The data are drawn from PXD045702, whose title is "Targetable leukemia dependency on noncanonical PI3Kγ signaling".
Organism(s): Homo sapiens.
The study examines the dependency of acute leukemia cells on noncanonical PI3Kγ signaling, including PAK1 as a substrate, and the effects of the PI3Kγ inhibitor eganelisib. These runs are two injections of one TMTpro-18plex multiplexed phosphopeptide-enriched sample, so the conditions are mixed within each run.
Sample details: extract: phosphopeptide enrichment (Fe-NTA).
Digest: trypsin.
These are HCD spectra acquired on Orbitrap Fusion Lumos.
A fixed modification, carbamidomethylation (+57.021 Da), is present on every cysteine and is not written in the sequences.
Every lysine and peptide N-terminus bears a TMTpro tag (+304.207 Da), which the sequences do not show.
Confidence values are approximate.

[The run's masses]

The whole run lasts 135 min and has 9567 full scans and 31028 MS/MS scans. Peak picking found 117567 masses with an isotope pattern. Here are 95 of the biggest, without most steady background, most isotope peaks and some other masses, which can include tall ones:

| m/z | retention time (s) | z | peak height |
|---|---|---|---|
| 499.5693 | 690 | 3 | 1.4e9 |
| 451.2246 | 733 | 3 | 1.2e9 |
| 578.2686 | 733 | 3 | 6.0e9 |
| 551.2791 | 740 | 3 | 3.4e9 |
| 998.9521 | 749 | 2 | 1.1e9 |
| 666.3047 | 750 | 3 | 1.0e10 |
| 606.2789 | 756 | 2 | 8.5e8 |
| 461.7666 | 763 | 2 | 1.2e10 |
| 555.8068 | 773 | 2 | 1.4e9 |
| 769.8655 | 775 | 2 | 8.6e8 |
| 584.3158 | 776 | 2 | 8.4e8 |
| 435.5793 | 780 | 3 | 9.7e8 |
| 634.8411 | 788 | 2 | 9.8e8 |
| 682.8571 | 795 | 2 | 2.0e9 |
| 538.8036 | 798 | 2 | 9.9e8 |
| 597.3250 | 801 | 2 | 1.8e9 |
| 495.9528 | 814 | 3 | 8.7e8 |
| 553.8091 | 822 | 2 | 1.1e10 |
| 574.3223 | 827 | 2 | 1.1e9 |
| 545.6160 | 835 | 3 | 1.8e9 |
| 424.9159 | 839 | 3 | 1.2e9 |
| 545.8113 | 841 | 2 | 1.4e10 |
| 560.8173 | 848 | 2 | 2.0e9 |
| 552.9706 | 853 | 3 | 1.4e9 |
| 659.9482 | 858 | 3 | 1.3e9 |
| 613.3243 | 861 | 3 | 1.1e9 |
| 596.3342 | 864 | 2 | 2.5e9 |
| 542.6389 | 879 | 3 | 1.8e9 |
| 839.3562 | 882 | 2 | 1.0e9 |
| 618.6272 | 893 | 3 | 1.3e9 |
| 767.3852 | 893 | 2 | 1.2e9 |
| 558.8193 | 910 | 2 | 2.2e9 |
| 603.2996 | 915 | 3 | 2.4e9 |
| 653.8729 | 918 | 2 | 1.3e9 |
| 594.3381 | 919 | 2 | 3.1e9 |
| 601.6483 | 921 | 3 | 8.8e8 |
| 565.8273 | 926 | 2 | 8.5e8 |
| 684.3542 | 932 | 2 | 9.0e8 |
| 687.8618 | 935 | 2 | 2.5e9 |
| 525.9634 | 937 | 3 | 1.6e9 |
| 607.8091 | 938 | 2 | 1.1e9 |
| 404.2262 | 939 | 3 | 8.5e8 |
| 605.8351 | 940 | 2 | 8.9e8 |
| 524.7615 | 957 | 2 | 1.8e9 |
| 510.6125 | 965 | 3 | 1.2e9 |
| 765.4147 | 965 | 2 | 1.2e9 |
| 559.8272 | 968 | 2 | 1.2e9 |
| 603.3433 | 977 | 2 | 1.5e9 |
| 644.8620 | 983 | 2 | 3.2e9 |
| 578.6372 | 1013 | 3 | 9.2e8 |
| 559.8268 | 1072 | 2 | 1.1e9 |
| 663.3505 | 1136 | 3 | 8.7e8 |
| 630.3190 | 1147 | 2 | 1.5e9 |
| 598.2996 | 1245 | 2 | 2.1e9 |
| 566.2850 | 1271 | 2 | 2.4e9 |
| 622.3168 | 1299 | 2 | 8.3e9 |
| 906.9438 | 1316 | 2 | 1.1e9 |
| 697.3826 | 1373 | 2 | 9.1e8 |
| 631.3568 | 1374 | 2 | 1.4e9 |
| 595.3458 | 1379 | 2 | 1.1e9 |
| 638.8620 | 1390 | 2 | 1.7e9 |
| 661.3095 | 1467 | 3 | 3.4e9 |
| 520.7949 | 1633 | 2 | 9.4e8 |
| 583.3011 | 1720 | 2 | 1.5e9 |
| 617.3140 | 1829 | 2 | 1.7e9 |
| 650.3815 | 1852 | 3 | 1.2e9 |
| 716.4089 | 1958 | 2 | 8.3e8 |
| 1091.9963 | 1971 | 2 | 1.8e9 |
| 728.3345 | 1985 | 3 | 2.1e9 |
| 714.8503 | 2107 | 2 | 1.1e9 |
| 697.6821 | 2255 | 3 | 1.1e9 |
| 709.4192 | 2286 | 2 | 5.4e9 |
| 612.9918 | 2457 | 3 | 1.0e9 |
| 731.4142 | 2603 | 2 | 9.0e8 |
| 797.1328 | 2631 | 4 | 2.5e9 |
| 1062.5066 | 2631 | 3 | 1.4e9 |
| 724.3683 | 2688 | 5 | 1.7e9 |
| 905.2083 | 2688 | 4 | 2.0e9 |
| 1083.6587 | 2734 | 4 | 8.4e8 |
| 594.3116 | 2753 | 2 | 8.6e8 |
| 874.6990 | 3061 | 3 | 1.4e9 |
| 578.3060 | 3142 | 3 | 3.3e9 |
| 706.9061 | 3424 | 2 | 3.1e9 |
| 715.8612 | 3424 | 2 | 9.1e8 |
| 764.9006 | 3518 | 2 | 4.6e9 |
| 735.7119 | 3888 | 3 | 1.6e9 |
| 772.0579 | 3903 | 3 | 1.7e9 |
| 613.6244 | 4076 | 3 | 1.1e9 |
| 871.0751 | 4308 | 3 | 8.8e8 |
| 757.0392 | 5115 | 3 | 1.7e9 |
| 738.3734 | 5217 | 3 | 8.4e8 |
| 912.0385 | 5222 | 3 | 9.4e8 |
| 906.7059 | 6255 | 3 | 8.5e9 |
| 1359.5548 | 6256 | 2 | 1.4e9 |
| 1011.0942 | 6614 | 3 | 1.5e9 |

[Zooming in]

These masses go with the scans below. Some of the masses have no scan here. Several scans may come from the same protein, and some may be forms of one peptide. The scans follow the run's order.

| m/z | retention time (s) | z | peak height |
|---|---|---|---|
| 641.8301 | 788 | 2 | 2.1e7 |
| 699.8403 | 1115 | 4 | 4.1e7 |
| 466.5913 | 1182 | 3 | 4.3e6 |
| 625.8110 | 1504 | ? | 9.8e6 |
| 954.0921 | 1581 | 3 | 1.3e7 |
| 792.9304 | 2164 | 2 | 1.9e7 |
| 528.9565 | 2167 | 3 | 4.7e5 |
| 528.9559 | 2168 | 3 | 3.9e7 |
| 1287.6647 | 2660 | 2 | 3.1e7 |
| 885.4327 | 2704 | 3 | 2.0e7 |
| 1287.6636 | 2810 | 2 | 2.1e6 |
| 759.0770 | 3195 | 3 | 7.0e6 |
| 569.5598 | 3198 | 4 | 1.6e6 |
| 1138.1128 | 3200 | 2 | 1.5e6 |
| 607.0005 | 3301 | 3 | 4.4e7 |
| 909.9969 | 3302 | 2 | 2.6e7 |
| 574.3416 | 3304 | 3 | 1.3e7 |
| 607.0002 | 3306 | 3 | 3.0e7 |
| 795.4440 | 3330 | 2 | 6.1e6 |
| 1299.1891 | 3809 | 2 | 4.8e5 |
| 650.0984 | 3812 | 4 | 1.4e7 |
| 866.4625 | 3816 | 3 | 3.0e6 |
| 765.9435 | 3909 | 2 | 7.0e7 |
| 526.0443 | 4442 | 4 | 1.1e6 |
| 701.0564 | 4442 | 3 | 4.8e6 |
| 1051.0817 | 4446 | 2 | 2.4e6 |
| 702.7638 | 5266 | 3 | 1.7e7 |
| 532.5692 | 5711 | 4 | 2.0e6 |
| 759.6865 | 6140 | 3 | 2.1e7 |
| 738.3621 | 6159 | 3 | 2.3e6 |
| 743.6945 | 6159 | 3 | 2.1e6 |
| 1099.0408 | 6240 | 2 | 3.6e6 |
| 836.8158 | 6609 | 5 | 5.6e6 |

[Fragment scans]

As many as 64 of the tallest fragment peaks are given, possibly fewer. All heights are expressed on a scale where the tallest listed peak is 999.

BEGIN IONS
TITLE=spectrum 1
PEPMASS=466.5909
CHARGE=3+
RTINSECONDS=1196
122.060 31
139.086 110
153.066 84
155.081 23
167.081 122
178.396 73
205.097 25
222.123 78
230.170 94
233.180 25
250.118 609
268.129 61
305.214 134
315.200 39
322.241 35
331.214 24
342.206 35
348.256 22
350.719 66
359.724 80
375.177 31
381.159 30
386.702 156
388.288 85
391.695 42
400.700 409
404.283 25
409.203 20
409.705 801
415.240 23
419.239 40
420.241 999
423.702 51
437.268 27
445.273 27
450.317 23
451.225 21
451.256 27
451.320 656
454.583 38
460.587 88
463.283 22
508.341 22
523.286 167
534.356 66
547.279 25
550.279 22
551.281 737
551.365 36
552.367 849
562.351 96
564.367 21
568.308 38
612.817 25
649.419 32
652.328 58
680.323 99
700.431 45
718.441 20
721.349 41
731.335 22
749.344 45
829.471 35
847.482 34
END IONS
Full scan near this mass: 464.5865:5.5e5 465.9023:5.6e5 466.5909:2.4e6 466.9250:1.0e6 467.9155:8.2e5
Marked peaks: 139.086: int. S[Dehydrated]P-CO; 167.081: int. S[Dehydrated]P; 250.118: int. S[Dehydrated]PT-H2O; 268.129: int. S[Dehydrated]PT; 305.214: tag ion; 350.719: y(4)-H2O^2+; 359.724: y(4)^2+; 415.240: y(5)-H2O^2+; 420.241: b(1); 451.320: y(1); 460.587: parent-H2O^3+; 523.286: a(2); 534.356: y(2)-H2O; 551.281: b(2); 552.367: y(2); 649.419: y(3); 652.328: a(3); 680.323: b(3); 700.431: y(4)-H2O; 718.441: y(4); 721.349: a(4); 731.335: b(4)-H2O; 749.344: b(4); 829.471: y(5)-H2O; 847.482: y(5)
Possible peptides:
  DMES[Dehydrated]PTK [0.90]
Protein: Microtubule-associated protein 4 (MAP4, P27816)

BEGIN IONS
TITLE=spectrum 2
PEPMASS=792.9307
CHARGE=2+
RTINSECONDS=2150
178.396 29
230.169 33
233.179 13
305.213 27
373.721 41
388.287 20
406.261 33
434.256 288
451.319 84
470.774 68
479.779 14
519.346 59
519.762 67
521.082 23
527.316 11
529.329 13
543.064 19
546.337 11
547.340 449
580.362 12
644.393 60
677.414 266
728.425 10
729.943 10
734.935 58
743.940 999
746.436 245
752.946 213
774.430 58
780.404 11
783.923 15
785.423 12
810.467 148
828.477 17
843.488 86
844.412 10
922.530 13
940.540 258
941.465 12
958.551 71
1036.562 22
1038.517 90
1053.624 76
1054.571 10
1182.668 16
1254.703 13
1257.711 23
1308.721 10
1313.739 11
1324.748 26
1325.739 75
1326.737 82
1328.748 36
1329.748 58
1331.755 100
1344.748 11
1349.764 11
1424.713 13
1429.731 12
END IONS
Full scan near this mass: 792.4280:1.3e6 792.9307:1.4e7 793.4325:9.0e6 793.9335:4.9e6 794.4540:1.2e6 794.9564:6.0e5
Marked peaks: 305.213: tag ion; 373.721: y(4)-H3PO4^2+; 406.261: a(1); 434.256: b(1); 451.319: y(1); 470.774: y(6)-H3PO4^2+; 519.346: a(2); 519.762: y(6)^2+; 527.316: y(7)-H3PO4^2+; 529.329: b(2)-H2O; 547.340: b(2); 580.362: y(2); 644.393: b(3); 677.414: y(3); 743.940: parent-H3PO4^2+; 746.436: y(4)-H3PO4; 783.923: parent-H2O^2+; 810.467: b(5)-H3PO4; 843.488: y(5)-H3PO4; 844.412: y(4); 940.540: y(6)-H3PO4; 941.465: y(5); 1036.562: b(7)-H3PO4; 1038.517: y(6); 1053.624: y(7)-H3PO4
Possible peptides:
  ELPPS[Phospho]PEK [0.99]
Protein: Microtubule-associated protein 4 (MAP4, P27816)

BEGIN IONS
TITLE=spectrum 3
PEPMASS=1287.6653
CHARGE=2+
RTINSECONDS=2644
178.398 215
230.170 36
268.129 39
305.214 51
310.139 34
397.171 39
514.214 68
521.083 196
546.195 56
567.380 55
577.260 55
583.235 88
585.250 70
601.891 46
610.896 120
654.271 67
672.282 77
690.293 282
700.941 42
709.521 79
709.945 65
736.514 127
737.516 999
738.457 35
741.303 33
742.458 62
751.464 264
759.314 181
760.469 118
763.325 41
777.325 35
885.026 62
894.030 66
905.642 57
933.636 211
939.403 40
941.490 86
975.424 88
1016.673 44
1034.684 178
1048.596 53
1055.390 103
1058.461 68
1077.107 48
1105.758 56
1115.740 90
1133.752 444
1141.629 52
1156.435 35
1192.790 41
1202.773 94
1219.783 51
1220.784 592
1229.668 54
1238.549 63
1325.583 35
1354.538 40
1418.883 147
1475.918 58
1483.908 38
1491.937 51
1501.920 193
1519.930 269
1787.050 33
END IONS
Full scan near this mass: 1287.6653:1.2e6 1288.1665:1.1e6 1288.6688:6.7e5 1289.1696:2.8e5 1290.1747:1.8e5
Marked peaks: 305.214: tag ion; 514.214: int. PTEGE; 585.250: int. PTEGEA; 672.282: y(7)-H2O; 690.293: y(7); 709.521: a(1); 737.516: b(1); 751.464: b(9)-H2O^2+; 759.314: y(8)-H3PO4; 760.469: b(9)^2+; 894.030: b(12)-H3PO4^2+; 905.642: a(3); 933.636: b(3); 1016.673: b(4)-H2O; 1034.684: b(4); 1055.390: y(10); 1058.461: y(11)-H3PO4; 1105.758: a(5); 1115.740: b(5)-H2O; 1133.752: b(5); 1156.435: y(11); 1192.790: a(6); 1202.773: b(6)-H2O; 1220.784: b(6); 1354.538: y(13); 1418.883: b(8); 1491.937: a(9); 1501.920: b(9)-H2O; 1519.930: b(9); 1787.050: b(12)-H3PO4
Possible peptides:
  KPVTVSPTTPTS[Phospho]PTEGEAS [0.75]
  KPVTVSPTTPT[Phospho]SPTEGEAS [0.20]
The doubt is over which residue is modified.
Protein: Cytoplasmic dynein 1 light intermediate chain 1 (DYNC1LI1, Q9Y6G9)

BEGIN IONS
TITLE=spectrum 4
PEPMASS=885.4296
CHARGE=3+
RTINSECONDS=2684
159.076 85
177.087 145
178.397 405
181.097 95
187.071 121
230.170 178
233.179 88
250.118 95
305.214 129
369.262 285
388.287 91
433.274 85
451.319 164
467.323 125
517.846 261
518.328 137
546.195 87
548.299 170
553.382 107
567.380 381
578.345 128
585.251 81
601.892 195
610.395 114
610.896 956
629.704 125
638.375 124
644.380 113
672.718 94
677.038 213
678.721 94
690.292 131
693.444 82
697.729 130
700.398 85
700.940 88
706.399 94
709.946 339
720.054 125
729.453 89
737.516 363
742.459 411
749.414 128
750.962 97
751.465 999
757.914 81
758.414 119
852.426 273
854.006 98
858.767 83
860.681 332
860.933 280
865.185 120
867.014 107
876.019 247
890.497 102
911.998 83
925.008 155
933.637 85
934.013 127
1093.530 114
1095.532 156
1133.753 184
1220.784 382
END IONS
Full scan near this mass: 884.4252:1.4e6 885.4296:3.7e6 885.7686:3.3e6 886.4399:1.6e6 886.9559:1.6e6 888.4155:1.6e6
Marked peaks: 159.076: y(2)-H2O; 177.087: y(2); 187.071: int. EG; 305.214: tag ion; 369.262: b(1)^2+; 467.323: b(3)^2+; 517.846: b(4)^2+; 567.380: b(5)^2+; 585.251: int. PTEGEA; 601.892: b(6)-H2O^2+; 610.896: b(6)^2+; 690.292: y(7); 700.940: b(8)-H2O^2+; 709.946: b(8)^2+; 737.516: b(1); 751.465: b(9)-H3PO4^2+; 890.497: b(11)-H2O^2+; 933.637: b(3); 934.013: b(12)-H3PO4^2+; 1133.753: b(5); 1220.784: b(6)
Possible peptides:
  KPVTVSPTT[Phospho]PTS[Phospho]PTEGEAS [0.55]
  KPVTVSPTT[Phospho]PT[Phospho]SPTEGEAS [0.30]
  KPVTVSPT[Phospho]TPTS[Phospho]PTEGEAS [0.05]
The doubt is over which residue is modified.
Protein: Cytoplasmic dynein 1 light intermediate chain 1 (DYNC1LI1, Q9Y6G9)

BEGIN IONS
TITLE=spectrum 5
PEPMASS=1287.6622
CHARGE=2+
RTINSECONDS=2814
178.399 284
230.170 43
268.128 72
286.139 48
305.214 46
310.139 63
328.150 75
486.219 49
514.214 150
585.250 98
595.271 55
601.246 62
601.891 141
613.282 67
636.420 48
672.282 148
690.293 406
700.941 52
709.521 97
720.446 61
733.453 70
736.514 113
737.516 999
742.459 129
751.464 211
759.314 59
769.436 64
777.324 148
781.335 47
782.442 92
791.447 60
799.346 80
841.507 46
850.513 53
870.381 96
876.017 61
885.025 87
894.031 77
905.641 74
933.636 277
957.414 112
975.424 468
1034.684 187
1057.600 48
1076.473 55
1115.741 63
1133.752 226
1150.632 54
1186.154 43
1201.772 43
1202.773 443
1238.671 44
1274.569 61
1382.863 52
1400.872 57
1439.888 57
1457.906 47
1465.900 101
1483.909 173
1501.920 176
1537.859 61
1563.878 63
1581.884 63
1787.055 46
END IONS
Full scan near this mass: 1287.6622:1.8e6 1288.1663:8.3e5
Marked peaks: 268.128: int. PTS-H2O; 286.139: int. PTS; 305.214: tag ion; 310.139: int. PTE-H2O; 328.150: int. PTE; 514.214: int. PTEGE; 585.250: int. PTEGEA; 613.282: int. PTSPTE; 672.282: y(7)-H2O; 690.293: y(7); 709.521: a(1); 737.516: b(1); 751.464: b(9)-H3PO4^2+; 759.314: y(8)-H2O; 777.324: y(8); 791.447: b(9)-H2O^2+; 850.513: b(11)-H3PO4^2+; 894.031: b(12)-H3PO4^2+; 905.641: a(3); 933.636: b(3); 957.414: y(10)-H2O; 975.424: y(10); 1034.684: b(4); 1057.600: b(15)-H3PO4^2+; 1076.473: y(11); 1115.741: b(5)-H2O; 1133.752: b(5); 1150.632: b(17)-H3PO4^2+; 1186.154: b(18)-H3PO4^2+; 1202.773: b(6)-H3PO4; 1238.671: parent-H3PO4^2+; 1274.569: y(13); 1400.872: b(8)-H3PO4; 1501.920: b(9)-H3PO4; 1581.884: b(9)-H2O; 1787.055: b(12)-H3PO4
Possible peptides:
  KPVTVS[Phospho]PTTPTSPTEGEAS [0.99]
Protein: Cytoplasmic dynein 1 light intermediate chain 1 (DYNC1LI1, Q9Y6G9)

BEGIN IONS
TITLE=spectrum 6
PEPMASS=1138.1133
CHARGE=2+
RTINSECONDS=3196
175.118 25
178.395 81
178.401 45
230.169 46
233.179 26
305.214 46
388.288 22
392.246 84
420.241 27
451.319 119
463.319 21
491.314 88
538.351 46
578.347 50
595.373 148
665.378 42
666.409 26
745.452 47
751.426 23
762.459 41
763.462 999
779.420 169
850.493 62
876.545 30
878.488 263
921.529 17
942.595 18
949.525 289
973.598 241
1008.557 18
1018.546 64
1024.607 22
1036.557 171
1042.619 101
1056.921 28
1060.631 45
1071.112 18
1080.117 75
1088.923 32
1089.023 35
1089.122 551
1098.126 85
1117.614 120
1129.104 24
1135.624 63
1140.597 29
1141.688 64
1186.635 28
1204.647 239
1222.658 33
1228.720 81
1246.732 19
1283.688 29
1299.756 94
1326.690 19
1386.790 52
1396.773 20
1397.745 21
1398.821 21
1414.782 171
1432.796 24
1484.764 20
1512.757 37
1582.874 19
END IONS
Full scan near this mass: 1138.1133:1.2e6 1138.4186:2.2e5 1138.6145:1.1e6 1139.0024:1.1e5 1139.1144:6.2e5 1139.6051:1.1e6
Marked peaks: 305.214: tag ion; 392.246: b(1); 451.319: y(1); 463.319: a(2); 491.314: b(2); 538.351: y(2); 578.347: b(3); 595.373: y(3); 665.378: b(4); 666.409: y(4); 745.452: y(5)-H2O; 751.426: a(5); 763.462: y(5); 779.420: b(5); 850.493: a(6); 876.545: y(6); 878.488: b(6); 921.529: a(7); 949.525: b(7); 973.598: y(7); 1008.557: a(8); 1018.546: b(8)-H2O; 1036.557: b(8); 1042.619: y(8)-H3PO4; 1089.122: parent-H3PO4^2+; 1117.614: b(9)-H2O; 1129.104: parent-H2O^2+; 1135.624: b(9); 1140.597: y(8); 1141.688: y(9)-H3PO4; 1204.647: b(10)-H3PO4; 1228.720: y(10)-H3PO4; 1299.756: y(11)-H3PO4; 1326.690: y(10); 1397.745: y(11); 1398.821: y(12)-H3PO4; 1414.782: b(12)-H3PO4; 1484.764: a(12); 1512.757: b(12); 1582.874: b(14)-H3PO4
Possible peptides:
  SVSSNVASVS[Phospho]PIPAGSK [0.99]
Protein: Cytoplasmic dynein 1 light intermediate chain 1 (DYNC1LI1, Q9Y6G9)

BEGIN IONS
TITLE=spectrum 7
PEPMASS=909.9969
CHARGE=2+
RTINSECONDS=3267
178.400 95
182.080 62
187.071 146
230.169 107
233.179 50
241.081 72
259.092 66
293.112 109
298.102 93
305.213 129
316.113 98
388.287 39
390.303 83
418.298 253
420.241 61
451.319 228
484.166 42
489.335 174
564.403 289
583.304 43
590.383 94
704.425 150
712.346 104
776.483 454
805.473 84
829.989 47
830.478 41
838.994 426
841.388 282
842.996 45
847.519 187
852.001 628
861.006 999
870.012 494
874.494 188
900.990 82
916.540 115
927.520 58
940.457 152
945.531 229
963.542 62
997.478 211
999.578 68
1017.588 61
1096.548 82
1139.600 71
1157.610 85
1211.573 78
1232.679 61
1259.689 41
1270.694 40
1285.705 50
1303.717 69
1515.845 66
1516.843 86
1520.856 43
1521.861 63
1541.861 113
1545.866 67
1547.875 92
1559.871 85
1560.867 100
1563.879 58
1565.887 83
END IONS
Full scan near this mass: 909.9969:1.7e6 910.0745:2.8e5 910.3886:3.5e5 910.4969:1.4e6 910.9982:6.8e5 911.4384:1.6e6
Marked peaks: 305.213: tag ion; 390.303: a(1); 418.298: b(1); 451.319: y(1); 489.335: b(2); 564.403: y(2); 590.383: b(3); 704.425: b(4); 776.483: y(4); 805.473: b(5); 847.519: y(5); 861.006: parent-H3PO4^2+; 874.494: b(6)-H3PO4; 900.990: parent-H2O^2+; 916.540: y(6)-H3PO4; 945.531: b(7)-H3PO4; 1017.588: y(7)-H3PO4; 1157.610: b(9)-H3PO4; 1232.679: y(9)-H3PO4; 1270.694: b(10)-H3PO4; 1303.717: y(10)-H3PO4
Possible peptides:
  LATNTS[Phospho]APDLK [0.99]
Protein: Microtubule-associated protein 4 (MAP4, P27816)

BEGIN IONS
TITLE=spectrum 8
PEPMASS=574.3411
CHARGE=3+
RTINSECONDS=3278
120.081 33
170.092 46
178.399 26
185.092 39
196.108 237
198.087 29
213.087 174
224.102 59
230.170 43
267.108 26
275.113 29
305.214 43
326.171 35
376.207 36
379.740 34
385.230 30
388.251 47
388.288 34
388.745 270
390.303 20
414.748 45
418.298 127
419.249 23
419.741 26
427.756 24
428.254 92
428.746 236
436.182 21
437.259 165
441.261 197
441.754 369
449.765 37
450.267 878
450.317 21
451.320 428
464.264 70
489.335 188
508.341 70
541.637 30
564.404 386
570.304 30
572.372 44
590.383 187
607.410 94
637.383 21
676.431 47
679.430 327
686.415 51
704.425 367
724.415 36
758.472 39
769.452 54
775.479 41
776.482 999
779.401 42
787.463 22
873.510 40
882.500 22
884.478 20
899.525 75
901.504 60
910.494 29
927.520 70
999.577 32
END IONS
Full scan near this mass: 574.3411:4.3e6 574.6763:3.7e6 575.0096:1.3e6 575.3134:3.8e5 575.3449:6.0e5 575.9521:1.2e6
Marked peaks: none made
Possible peptides: none found

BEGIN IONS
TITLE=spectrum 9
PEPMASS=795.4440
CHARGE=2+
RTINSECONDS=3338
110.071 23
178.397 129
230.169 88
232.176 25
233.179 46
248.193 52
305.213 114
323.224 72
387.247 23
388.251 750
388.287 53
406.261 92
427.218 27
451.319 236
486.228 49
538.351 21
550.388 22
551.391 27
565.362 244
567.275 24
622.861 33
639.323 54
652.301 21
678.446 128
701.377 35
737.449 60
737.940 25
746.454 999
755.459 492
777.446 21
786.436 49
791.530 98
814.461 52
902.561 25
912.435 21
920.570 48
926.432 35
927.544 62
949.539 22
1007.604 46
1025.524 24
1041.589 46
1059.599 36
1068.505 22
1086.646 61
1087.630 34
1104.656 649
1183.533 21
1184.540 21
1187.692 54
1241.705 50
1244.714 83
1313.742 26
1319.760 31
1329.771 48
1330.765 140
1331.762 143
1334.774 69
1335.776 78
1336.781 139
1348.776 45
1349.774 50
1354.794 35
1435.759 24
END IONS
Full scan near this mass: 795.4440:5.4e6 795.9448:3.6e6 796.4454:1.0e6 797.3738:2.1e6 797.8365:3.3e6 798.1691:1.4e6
Marked peaks: 305.213: tag ion; 427.218: int. PSEL; 451.319: y(1); 486.228: b(1); 565.362: y(2); 652.301: b(3)-H2O; 678.446: y(3); 701.377: b(4)-H3PO4; 746.454: parent-H3PO4^2+; 786.436: parent-H2O^2+; 791.530: y(4); 814.461: b(5)-H3PO4; 902.561: y(5)-H2O; 912.435: b(5); 920.570: y(5); 927.544: b(6)-H3PO4; 1007.604: y(6); 1025.524: b(6); 1041.589: b(7)-H3PO4; 1086.646: y(7)-H2O; 1087.630: y(7)-NH3; 1104.656: y(7)
Possible peptides:
  T[Phospho]PSELINK [0.99]
Protein: a variant or close relative of Microtubule-associated protein 4 (MAP4, P27816)

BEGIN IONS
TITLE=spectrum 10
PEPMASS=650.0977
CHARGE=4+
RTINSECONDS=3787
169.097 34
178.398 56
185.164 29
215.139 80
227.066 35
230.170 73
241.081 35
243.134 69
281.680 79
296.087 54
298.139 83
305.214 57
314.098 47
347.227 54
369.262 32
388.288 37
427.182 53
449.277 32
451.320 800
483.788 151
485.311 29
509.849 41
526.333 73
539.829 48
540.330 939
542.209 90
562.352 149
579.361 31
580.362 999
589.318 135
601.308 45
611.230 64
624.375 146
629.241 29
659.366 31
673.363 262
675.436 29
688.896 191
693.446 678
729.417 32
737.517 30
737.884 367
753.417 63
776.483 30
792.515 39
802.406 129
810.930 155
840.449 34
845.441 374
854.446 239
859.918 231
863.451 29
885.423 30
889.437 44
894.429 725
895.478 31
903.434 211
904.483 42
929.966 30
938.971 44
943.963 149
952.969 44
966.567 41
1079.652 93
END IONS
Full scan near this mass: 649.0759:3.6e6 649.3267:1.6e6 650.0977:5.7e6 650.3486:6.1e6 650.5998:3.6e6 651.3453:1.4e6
Marked peaks: 169.097: int. PA; 215.139: int. LE-CO; 243.134: int. LE; 281.680: y(2)-H2O^2+; 298.139: int. PAE; 305.214: tag ion; 347.227: y(3)^2+; 369.262: b(1)^2+; 427.182: int. PAEE; 449.277: b(2)^2+; 451.320: y(1); 483.788: b(3)-H3PO4^2+; 540.330: b(4)-H3PO4^2+; 542.209: int. PAEED; 562.352: y(2)-H2O; 580.362: y(2); 589.318: b(4)^2+; 624.375: b(6)-H3PO4^2+; 629.241: int. PAEEDS; 673.363: b(6)^2+; 675.436: y(3)-H2O; 688.896: b(7)-H3PO4^2+; 693.446: y(3); 737.517: b(1); 737.884: b(7)^2+; 753.417: b(8)-H3PO4^2+; 792.515: y(4); 802.406: b(8)^2+; 810.930: b(9)-H3PO4^2+; 854.446: b(10)-H3PO4^2+; 859.918: b(9)^2+; 894.429: b(10)-H2O^2+; 903.434: b(10)^2+; 943.963: b(11)-H2O^2+; 952.969: b(11)^2+; 966.567: b(3)-H3PO4; 1079.652: b(4)-H3PO4
Possible peptides:
  KCS[Phospho]LPAEEDSVLEK [0.99]
Protein: Microtubule-associated protein 4 (MAP4, P27816)

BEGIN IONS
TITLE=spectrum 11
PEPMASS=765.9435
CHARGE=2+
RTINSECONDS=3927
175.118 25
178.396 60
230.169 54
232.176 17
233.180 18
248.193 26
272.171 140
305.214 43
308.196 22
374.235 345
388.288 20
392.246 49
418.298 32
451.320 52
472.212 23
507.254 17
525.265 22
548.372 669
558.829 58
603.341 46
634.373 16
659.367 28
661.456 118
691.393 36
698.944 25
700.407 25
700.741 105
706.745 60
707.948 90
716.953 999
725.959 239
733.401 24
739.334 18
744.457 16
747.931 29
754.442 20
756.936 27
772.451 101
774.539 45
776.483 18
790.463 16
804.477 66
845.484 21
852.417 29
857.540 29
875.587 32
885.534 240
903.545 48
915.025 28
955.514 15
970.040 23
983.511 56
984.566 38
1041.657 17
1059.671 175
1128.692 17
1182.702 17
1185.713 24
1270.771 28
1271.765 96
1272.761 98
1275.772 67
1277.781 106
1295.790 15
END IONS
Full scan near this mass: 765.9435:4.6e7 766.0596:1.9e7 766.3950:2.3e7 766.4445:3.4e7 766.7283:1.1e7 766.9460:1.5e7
Marked peaks: 305.214: tag ion; 451.320: y(1); 472.212: b(1); 548.372: y(2); 659.367: b(4)-H3PO4; 661.456: y(3); 716.953: parent-H3PO4^2+; 739.334: b(4)-H2O; 756.936: parent-H2O^2+; 772.451: b(5)-H3PO4; 774.539: y(4); 852.417: b(5)-H2O; 875.587: y(5); 885.534: b(6)-H3PO4; 955.514: a(6); 983.511: b(6); 1041.657: y(7)-H2O; 1059.671: y(7)
Possible peptides:
  S[Phospho]PSTLLPK [0.99]
Protein: Microtubule-associated protein 4 (MAP4, P27816)

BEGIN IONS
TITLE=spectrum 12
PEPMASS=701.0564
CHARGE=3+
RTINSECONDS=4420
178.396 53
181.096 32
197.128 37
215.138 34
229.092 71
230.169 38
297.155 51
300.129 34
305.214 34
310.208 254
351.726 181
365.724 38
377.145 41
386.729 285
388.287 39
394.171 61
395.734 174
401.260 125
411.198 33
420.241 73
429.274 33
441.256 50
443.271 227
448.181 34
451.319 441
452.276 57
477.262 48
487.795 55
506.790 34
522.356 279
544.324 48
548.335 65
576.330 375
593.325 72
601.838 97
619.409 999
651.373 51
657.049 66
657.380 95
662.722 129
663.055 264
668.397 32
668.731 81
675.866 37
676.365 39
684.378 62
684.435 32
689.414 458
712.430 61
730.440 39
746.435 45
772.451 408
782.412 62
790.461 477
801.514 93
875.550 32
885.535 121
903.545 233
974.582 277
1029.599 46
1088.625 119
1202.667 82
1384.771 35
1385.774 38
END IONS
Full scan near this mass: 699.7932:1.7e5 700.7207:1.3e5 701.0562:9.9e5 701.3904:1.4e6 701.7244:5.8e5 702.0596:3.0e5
Marked peaks: 197.128: int. LT-H2O; 215.138: int. LT; 229.092: int. NN; 300.129: int. ANN; 305.214: tag ion; 310.208: y(3)^2+; 351.726: y(4)-H3PO4^2+; 401.260: y(5)-H3PO4^2+; 420.241: b(1); 451.319: y(1); 477.262: b(2); 522.356: y(2); 548.335: a(3); 576.330: b(3); 619.409: y(3); 668.397: parent-H3PO4^3+; 689.414: b(4); 772.451: b(5)-H2O; 782.412: y(4)-H2O; 790.461: b(5); 801.514: y(5)-H3PO4; 875.550: a(6); 885.535: b(6)-H2O; 903.545: b(6); 974.582: b(7); 1029.599: y(7)-H3PO4; 1088.625: b(8); 1202.667: b(9); 1384.771: b(11)-H3PO4; 1385.774: b(11)-H3PO4 M+1
Possible peptides:
  DGVLTLANNVT[Phospho]PAK [0.99]
Protein: Microtubule-associated protein 4 (MAP4, P27816)

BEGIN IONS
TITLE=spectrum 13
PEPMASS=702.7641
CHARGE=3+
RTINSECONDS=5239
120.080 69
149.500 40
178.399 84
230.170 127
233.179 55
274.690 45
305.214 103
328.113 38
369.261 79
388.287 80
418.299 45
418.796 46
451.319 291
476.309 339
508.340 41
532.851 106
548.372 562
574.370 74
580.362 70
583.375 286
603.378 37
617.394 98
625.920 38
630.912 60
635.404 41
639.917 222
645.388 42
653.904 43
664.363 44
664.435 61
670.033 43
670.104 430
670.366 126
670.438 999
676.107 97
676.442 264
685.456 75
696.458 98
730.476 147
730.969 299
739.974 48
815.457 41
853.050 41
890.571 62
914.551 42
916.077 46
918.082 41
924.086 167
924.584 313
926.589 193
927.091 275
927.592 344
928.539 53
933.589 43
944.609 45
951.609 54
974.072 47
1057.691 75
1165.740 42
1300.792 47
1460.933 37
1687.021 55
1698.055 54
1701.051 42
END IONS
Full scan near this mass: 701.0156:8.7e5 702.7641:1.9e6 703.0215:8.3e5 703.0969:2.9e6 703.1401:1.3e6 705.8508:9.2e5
Marked peaks: 274.690: y(2)^2+; 305.214: tag ion; 369.261: b(1)^2+; 418.796: b(2)^2+; 451.319: y(1); 476.309: b(3)^2+; 532.851: b(4)^2+; 548.372: y(2); 574.370: b(5)-H2O^2+; 583.375: b(5)^2+; 617.394: y(3)-H3PO4; 630.912: b(6)-H2O^2+; 639.917: b(6)^2+; 670.104: parent-H3PO4^3+; 670.438: parent-H3PO4^3+ M+1; 696.458: b(7)^2+; 730.476: y(4)-H3PO4; 730.969: b(8)-H3PO4^2+; 944.609: y(6)-H3PO4; 951.609: b(3); 1057.691: y(7)-H3PO4; 1165.740: b(5); 1460.933: b(8)-H3PO4
Possible peptides:
  KVDLTLLS[Phospho]PK [0.99]
Protein: a variant or close relative of Microtubule-associated protein 4 (MAP4, P27816)

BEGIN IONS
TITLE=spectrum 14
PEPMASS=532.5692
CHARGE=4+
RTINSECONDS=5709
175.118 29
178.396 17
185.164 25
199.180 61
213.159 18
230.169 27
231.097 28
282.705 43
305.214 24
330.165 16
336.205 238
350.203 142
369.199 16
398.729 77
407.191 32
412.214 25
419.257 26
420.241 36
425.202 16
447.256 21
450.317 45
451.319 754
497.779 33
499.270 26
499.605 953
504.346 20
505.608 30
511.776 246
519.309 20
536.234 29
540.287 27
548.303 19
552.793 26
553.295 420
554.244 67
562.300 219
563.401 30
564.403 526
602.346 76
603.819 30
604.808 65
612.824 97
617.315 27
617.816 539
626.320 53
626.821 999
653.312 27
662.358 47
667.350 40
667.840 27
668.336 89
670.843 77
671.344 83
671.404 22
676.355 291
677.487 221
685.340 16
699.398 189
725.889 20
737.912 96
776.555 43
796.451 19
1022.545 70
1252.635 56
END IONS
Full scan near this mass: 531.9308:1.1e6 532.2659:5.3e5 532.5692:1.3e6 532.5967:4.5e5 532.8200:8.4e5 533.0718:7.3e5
Marked peaks: 282.705: y(2)^2+; 305.214: tag ion; 330.165: int. TEV; 420.241: b(1); 425.202: int. PPET; 451.319: y(1); 519.309: b(2); 554.244: int. PPETE; 564.403: y(2); 602.346: b(3); 653.312: int. PPETEV; 671.404: a(4); 677.487: y(3); 699.398: b(4); 776.555: y(4); 796.451: b(5); 1022.545: b(7); 1252.635: b(9)
Possible peptides:
  DVT[Dehydrated]PPPETEVVLIK [0.90]
Protein: Microtubule-associated protein 4 (MAP4, P27816)

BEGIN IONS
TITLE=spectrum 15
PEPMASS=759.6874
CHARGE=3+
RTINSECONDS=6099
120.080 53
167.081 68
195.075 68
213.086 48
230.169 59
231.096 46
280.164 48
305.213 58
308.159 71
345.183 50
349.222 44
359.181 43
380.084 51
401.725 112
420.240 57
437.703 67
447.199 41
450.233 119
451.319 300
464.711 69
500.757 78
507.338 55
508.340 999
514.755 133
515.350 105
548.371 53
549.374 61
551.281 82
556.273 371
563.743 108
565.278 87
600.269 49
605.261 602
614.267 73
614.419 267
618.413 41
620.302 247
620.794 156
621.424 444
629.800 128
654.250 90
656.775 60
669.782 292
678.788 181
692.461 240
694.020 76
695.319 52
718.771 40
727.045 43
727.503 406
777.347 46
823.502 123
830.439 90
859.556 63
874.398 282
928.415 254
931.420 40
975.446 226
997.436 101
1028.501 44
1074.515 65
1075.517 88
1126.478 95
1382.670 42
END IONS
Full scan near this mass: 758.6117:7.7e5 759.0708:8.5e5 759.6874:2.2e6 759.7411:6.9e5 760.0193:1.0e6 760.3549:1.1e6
Marked peaks: 305.213: tag ion; 420.240: b(1); 451.319: y(1); 508.340: y(2); 551.281: b(2); 620.302: b(3)-H3PO4; 621.424: y(3); 692.461: y(4); 823.502: y(5); 830.439: b(5)-H3PO4; 928.415: b(5); 997.436: b(6)-H3PO4; 1126.478: b(7)-H3PO4
Possible peptides:
  DMS[Phospho]PLS[Phospho]ETEMALGK [0.95]
Protein: Microtubule-associated protein 4 (MAP4, P27816)

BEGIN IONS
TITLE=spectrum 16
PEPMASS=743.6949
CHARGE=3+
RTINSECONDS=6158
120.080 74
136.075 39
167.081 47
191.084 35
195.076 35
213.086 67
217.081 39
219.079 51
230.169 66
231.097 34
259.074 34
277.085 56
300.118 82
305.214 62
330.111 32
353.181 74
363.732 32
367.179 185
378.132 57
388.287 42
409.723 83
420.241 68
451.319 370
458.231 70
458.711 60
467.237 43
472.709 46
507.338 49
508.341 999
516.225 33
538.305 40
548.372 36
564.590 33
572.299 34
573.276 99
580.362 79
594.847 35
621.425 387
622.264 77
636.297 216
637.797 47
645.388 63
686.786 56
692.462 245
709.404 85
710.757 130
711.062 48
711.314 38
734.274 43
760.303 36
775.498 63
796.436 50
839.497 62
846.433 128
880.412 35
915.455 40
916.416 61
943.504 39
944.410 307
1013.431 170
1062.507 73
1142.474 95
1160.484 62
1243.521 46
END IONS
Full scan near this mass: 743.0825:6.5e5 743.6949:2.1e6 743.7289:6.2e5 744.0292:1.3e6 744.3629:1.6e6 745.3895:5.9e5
Relative to scan 15, the neutral mass is about 47.98 Da lighter. Shared peaks include that scan's b(1), y(1), y(2), y(3) and y(4).
Marked peaks: 191.084: int. M[Oxidation]A-CO; 213.086: int. ET-H2O; 217.081: int. SE; 219.079: int. M[Oxidation]A; 231.097: int. ET; 259.074: int. EM[Oxidation]-H2O; 277.085: int. EM[Oxidation]; 305.214: tag ion; 378.132: int. TEM[Oxidation]; 420.241: b(1); 451.319: y(1); 508.341: y(2); 621.425: y(3); 636.297: b(3)-H3PO4; 692.462: y(4); 734.274: b(3); 775.498: y(5)-CH4SO; 839.497: y(5); 846.433: b(5)-H3PO4; 880.412: b(5)-CH4SO; 916.416: a(5); 944.410: b(5); 1013.431: b(6)-H2O; 1062.507: b(7)-H3PO4; 1142.474: b(7)-H2O; 1160.484: b(7); 1243.521: b(8)-H2O
Possible peptides:
  DM[Oxidation]S[Phospho]PLSETEM[Oxidation]ALGK [0.99]
Protein: Microtubule-associated protein 4 (MAP4, P27816)

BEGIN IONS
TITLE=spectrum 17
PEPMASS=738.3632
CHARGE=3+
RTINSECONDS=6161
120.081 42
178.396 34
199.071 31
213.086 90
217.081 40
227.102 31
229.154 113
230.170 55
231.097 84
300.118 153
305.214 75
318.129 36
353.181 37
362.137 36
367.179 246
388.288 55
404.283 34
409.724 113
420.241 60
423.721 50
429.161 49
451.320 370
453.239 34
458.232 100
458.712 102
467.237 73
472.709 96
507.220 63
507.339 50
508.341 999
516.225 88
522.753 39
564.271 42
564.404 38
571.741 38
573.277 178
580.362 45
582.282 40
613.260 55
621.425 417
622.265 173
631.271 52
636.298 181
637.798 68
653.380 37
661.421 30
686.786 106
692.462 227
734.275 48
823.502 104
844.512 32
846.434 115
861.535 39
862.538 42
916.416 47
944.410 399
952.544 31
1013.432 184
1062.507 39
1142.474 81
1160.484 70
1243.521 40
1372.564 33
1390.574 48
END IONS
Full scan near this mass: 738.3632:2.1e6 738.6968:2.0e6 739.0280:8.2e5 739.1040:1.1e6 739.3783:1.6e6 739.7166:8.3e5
Relative to scan 16, this peptide measures about 16.00 Da lighter. Shared peaks include scan 16's b(1), b(3), b(5), b(7), y(1), y(2), y(3) and y(4). Shifted by that mass: scan 16's y(5) to 823.502.
Marked peaks: 199.071: int. SE-H2O; 213.086: int. ET-H2O; 217.081: int. SE; 231.097: int. ET; 300.118: int. SET-H2O; 305.214: tag ion; 318.129: int. SET; 362.137: int. TEM; 420.241: b(1); 451.320: y(1); 508.341: y(2); 621.425: y(3); 636.298: b(3)-H3PO4; 692.462: y(4); 734.275: b(3); 823.502: y(5); 846.434: b(5)-H3PO4; 916.416: a(5); 944.410: b(5); 952.544: y(6); 1013.432: b(6)-H2O; 1062.507: b(7)-H3PO4; 1142.474: b(7)-H2O; 1160.484: b(7); 1243.521: b(8)-H2O; 1372.564: b(9)-H2O; 1390.574: b(9)
Possible peptides:
  DM[Oxidation]S[Phospho]PLSETEMALGK [0.99]
Protein: Microtubule-associated protein 4 (MAP4, P27816)

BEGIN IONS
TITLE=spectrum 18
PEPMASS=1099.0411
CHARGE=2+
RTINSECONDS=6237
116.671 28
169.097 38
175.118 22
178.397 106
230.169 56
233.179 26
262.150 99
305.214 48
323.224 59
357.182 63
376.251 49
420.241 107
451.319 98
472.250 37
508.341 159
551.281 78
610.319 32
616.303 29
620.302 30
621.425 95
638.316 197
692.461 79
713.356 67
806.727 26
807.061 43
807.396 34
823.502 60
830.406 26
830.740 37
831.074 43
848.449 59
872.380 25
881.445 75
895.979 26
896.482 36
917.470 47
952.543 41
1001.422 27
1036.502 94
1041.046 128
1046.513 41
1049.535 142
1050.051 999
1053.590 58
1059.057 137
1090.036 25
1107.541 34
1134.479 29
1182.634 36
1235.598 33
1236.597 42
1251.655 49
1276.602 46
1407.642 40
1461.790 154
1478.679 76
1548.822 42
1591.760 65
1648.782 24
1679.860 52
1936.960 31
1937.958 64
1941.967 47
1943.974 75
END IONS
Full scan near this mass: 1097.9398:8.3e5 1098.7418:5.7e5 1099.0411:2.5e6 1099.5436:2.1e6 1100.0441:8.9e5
Against scan 15, the neutral mass is about 79.97 Da lighter. Recurring here: that scan's b(1), b(2), y(1), y(2), y(3), y(4) and y(5). Shifted by that mass: scan 15's b(5) to 848.449.
Marked peaks: 305.214: tag ion; 420.241: b(1); 451.319: y(1); 508.341: y(2); 551.281: b(2); 610.319: a(3); 620.302: b(3)-H2O; 621.425: y(3); 638.316: b(3); 692.461: y(4); 823.502: y(5); 848.449: b(5); 917.470: b(6)-H3PO4; 952.543: y(6); 1046.513: b(7)-H3PO4; 1050.051: parent-H3PO4^2+; 1053.590: y(7); 1090.036: parent-H2O^2+; 1182.634: y(8); 1251.655: y(9)-H3PO4; 1276.602: b(9)-H3PO4; 1407.642: b(10)-H3PO4; 1461.790: y(11)-H3PO4; 1478.679: b(11)-H3PO4; 1548.822: y(12)-H3PO4; 1591.760: b(12)-H3PO4; 1648.782: b(13)-H3PO4; 1679.860: y(13)-H3PO4
Possible peptides:
  DMSPLS[Phospho]ETEMALGK [0.99]
Protein: Microtubule-associated protein 4 (MAP4, P27816)

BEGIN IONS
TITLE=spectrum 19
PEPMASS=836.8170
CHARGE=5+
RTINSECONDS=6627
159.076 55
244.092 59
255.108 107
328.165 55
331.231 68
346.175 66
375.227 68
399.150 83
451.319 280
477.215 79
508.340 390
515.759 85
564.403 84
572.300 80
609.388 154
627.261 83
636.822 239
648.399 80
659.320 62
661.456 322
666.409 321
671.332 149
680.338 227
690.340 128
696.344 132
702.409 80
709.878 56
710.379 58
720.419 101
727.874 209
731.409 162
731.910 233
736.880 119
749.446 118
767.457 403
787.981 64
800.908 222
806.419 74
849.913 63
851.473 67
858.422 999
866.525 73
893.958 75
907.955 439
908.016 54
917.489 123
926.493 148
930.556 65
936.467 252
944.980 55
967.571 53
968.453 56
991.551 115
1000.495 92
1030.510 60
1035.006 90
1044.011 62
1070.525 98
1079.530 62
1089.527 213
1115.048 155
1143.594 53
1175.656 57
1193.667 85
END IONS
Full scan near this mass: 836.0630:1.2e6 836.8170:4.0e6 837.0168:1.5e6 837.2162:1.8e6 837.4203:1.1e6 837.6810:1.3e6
Marked peaks: 159.076: int. SA; 244.092: int. QD; 328.165: int. PTF-H2O; 346.175: int. PTF; 375.227: y(5)-H2O^2+; 451.319: y(1); 477.215: int. PTFM; 508.340: y(2); 515.759: b(7)^2+; 572.300: b(8)^2+; 609.388: y(3); 636.822: b(9)^2+; 648.399: y(4)-H2O; 666.409: y(4); 671.332: b(10)-H2O^2+; 680.338: b(10)^2+; 727.874: b(11)-H2O^2+; 736.880: b(11)^2+; 749.446: y(5)-H2O; 767.457: y(5); 800.908: b(12)^2+; 806.419: b(5); 849.913: b(13)-NH3^2+; 858.422: b(13)^2+; 866.525: y(6); 907.955: b(14)^2+; 926.493: y(15)-H3PO4^2+; 936.467: b(15)^2+; 967.571: y(7); 1000.495: b(16)^2+; 1030.510: b(7); 1035.006: b(17)-H2O^2+; 1044.011: b(17)^2+; 1070.525: b(18)-H2O^2+; 1079.530: b(18)^2+; 1115.048: b(19)^2+; 1143.594: b(8); 1175.656: y(9)-H2O; 1193.667: y(9)
Possible peptides:
  GISEDSHLESLQDVGQSAAPTFMIS[Phospho]PETVTGTGK isolated at M+2 [0.90]
  GISEDSHLESLQDVGQSAAPT[Phospho]FMISPETVTGTGK isolated at M+2 [0.05]
The doubt is over which residue is modified.
Protein: Microtubule-associated protein 4 (MAP4, P27816)

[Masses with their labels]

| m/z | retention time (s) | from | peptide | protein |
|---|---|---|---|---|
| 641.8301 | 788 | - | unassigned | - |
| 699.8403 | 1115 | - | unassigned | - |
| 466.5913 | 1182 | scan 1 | DMES[Dehydrated]PTK | MAP4 |
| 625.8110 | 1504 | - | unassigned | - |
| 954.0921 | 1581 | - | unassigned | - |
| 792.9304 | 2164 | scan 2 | ELPPS[Phospho]PEK | MAP4 |
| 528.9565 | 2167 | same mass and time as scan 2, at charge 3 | ELPPS[Phospho]PEK | MAP4 |
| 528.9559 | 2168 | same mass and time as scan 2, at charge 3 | ELPPS[Phospho]PEK | MAP4 |
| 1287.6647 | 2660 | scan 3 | KPVTVSPTTPTS[Phospho]PTEGEAS (site uncertain) | DYNC1LI1 |
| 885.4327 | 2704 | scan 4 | KPVTVSPTT[Phospho]PTS[Phospho]PTEGEAS (site uncertain) | DYNC1LI1 |
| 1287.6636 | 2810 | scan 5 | KPVTVS[Phospho]PTTPTSPTEGEAS | DYNC1LI1 |
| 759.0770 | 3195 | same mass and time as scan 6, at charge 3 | SVSSNVASVS[Phospho]PIPAGSK | DYNC1LI1 |
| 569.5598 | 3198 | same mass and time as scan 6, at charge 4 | SVSSNVASVS[Phospho]PIPAGSK | DYNC1LI1 |
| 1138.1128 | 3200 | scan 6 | SVSSNVASVS[Phospho]PIPAGSK | DYNC1LI1 |
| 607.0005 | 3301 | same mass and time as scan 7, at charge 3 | LATNTS[Phospho]APDLK | MAP4 |
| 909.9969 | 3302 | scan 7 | LATNTS[Phospho]APDLK | MAP4 |
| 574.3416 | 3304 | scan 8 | unassigned | - |
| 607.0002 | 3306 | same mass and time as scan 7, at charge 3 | LATNTS[Phospho]APDLK | MAP4 |
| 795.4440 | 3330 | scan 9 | T[Phospho]PSELINK | a variant or close relative of MAP4 |
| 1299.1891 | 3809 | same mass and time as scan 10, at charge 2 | KCS[Phospho]LPAEEDSVLEK | MAP4 |
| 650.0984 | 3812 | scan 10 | KCS[Phospho]LPAEEDSVLEK | MAP4 |
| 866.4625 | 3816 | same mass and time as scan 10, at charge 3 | KCS[Phospho]LPAEEDSVLEK | MAP4 |
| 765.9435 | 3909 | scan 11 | S[Phospho]PSTLLPK | MAP4 |
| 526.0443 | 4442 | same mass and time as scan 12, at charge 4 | DGVLTLANNVT[Phospho]PAK | MAP4 |
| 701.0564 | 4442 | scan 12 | DGVLTLANNVT[Phospho]PAK | MAP4 |
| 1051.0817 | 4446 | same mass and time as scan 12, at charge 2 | DGVLTLANNVT[Phospho]PAK | MAP4 |
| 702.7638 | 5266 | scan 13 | KVDLTLLS[Phospho]PK | a variant or close relative of MAP4 |
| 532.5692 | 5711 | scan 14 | DVT[Dehydrated]PPPETEVVLIK | MAP4 |
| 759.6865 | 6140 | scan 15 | DMS[Phospho]PLS[Phospho]ETEMALGK | MAP4 |
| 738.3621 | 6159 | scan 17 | DM[Oxidation]S[Phospho]PLSETEMALGK | MAP4 |
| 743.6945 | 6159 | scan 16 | DM[Oxidation]S[Phospho]PLSETEM[Oxidation]ALGK | MAP4 |
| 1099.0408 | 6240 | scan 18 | DMSPLS[Phospho]ETEMALGK | MAP4 |
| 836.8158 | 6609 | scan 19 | GISEDSHLESLQDVGQSAAPTFMIS[Phospho]PETVTGTGK isolated at M+2 (site uncertain) | MAP4 |

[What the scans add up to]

- Scans 1, 2, 7, 9, 10, 11, 12, 13, 14, 15, 16, 17, 18 and 19: 11 peptides of Microtubule-associated protein 4 (MAP4, P27816) or of its close relatives.
- Scans 3, 4, 5 and 6: 2 peptides of Cytoplasmic dynein 1 light intermediate chain 1 (DYNC1LI1, Q9Y6G9). These scans cover residues 412-428 and 505-523 of its 523 residues.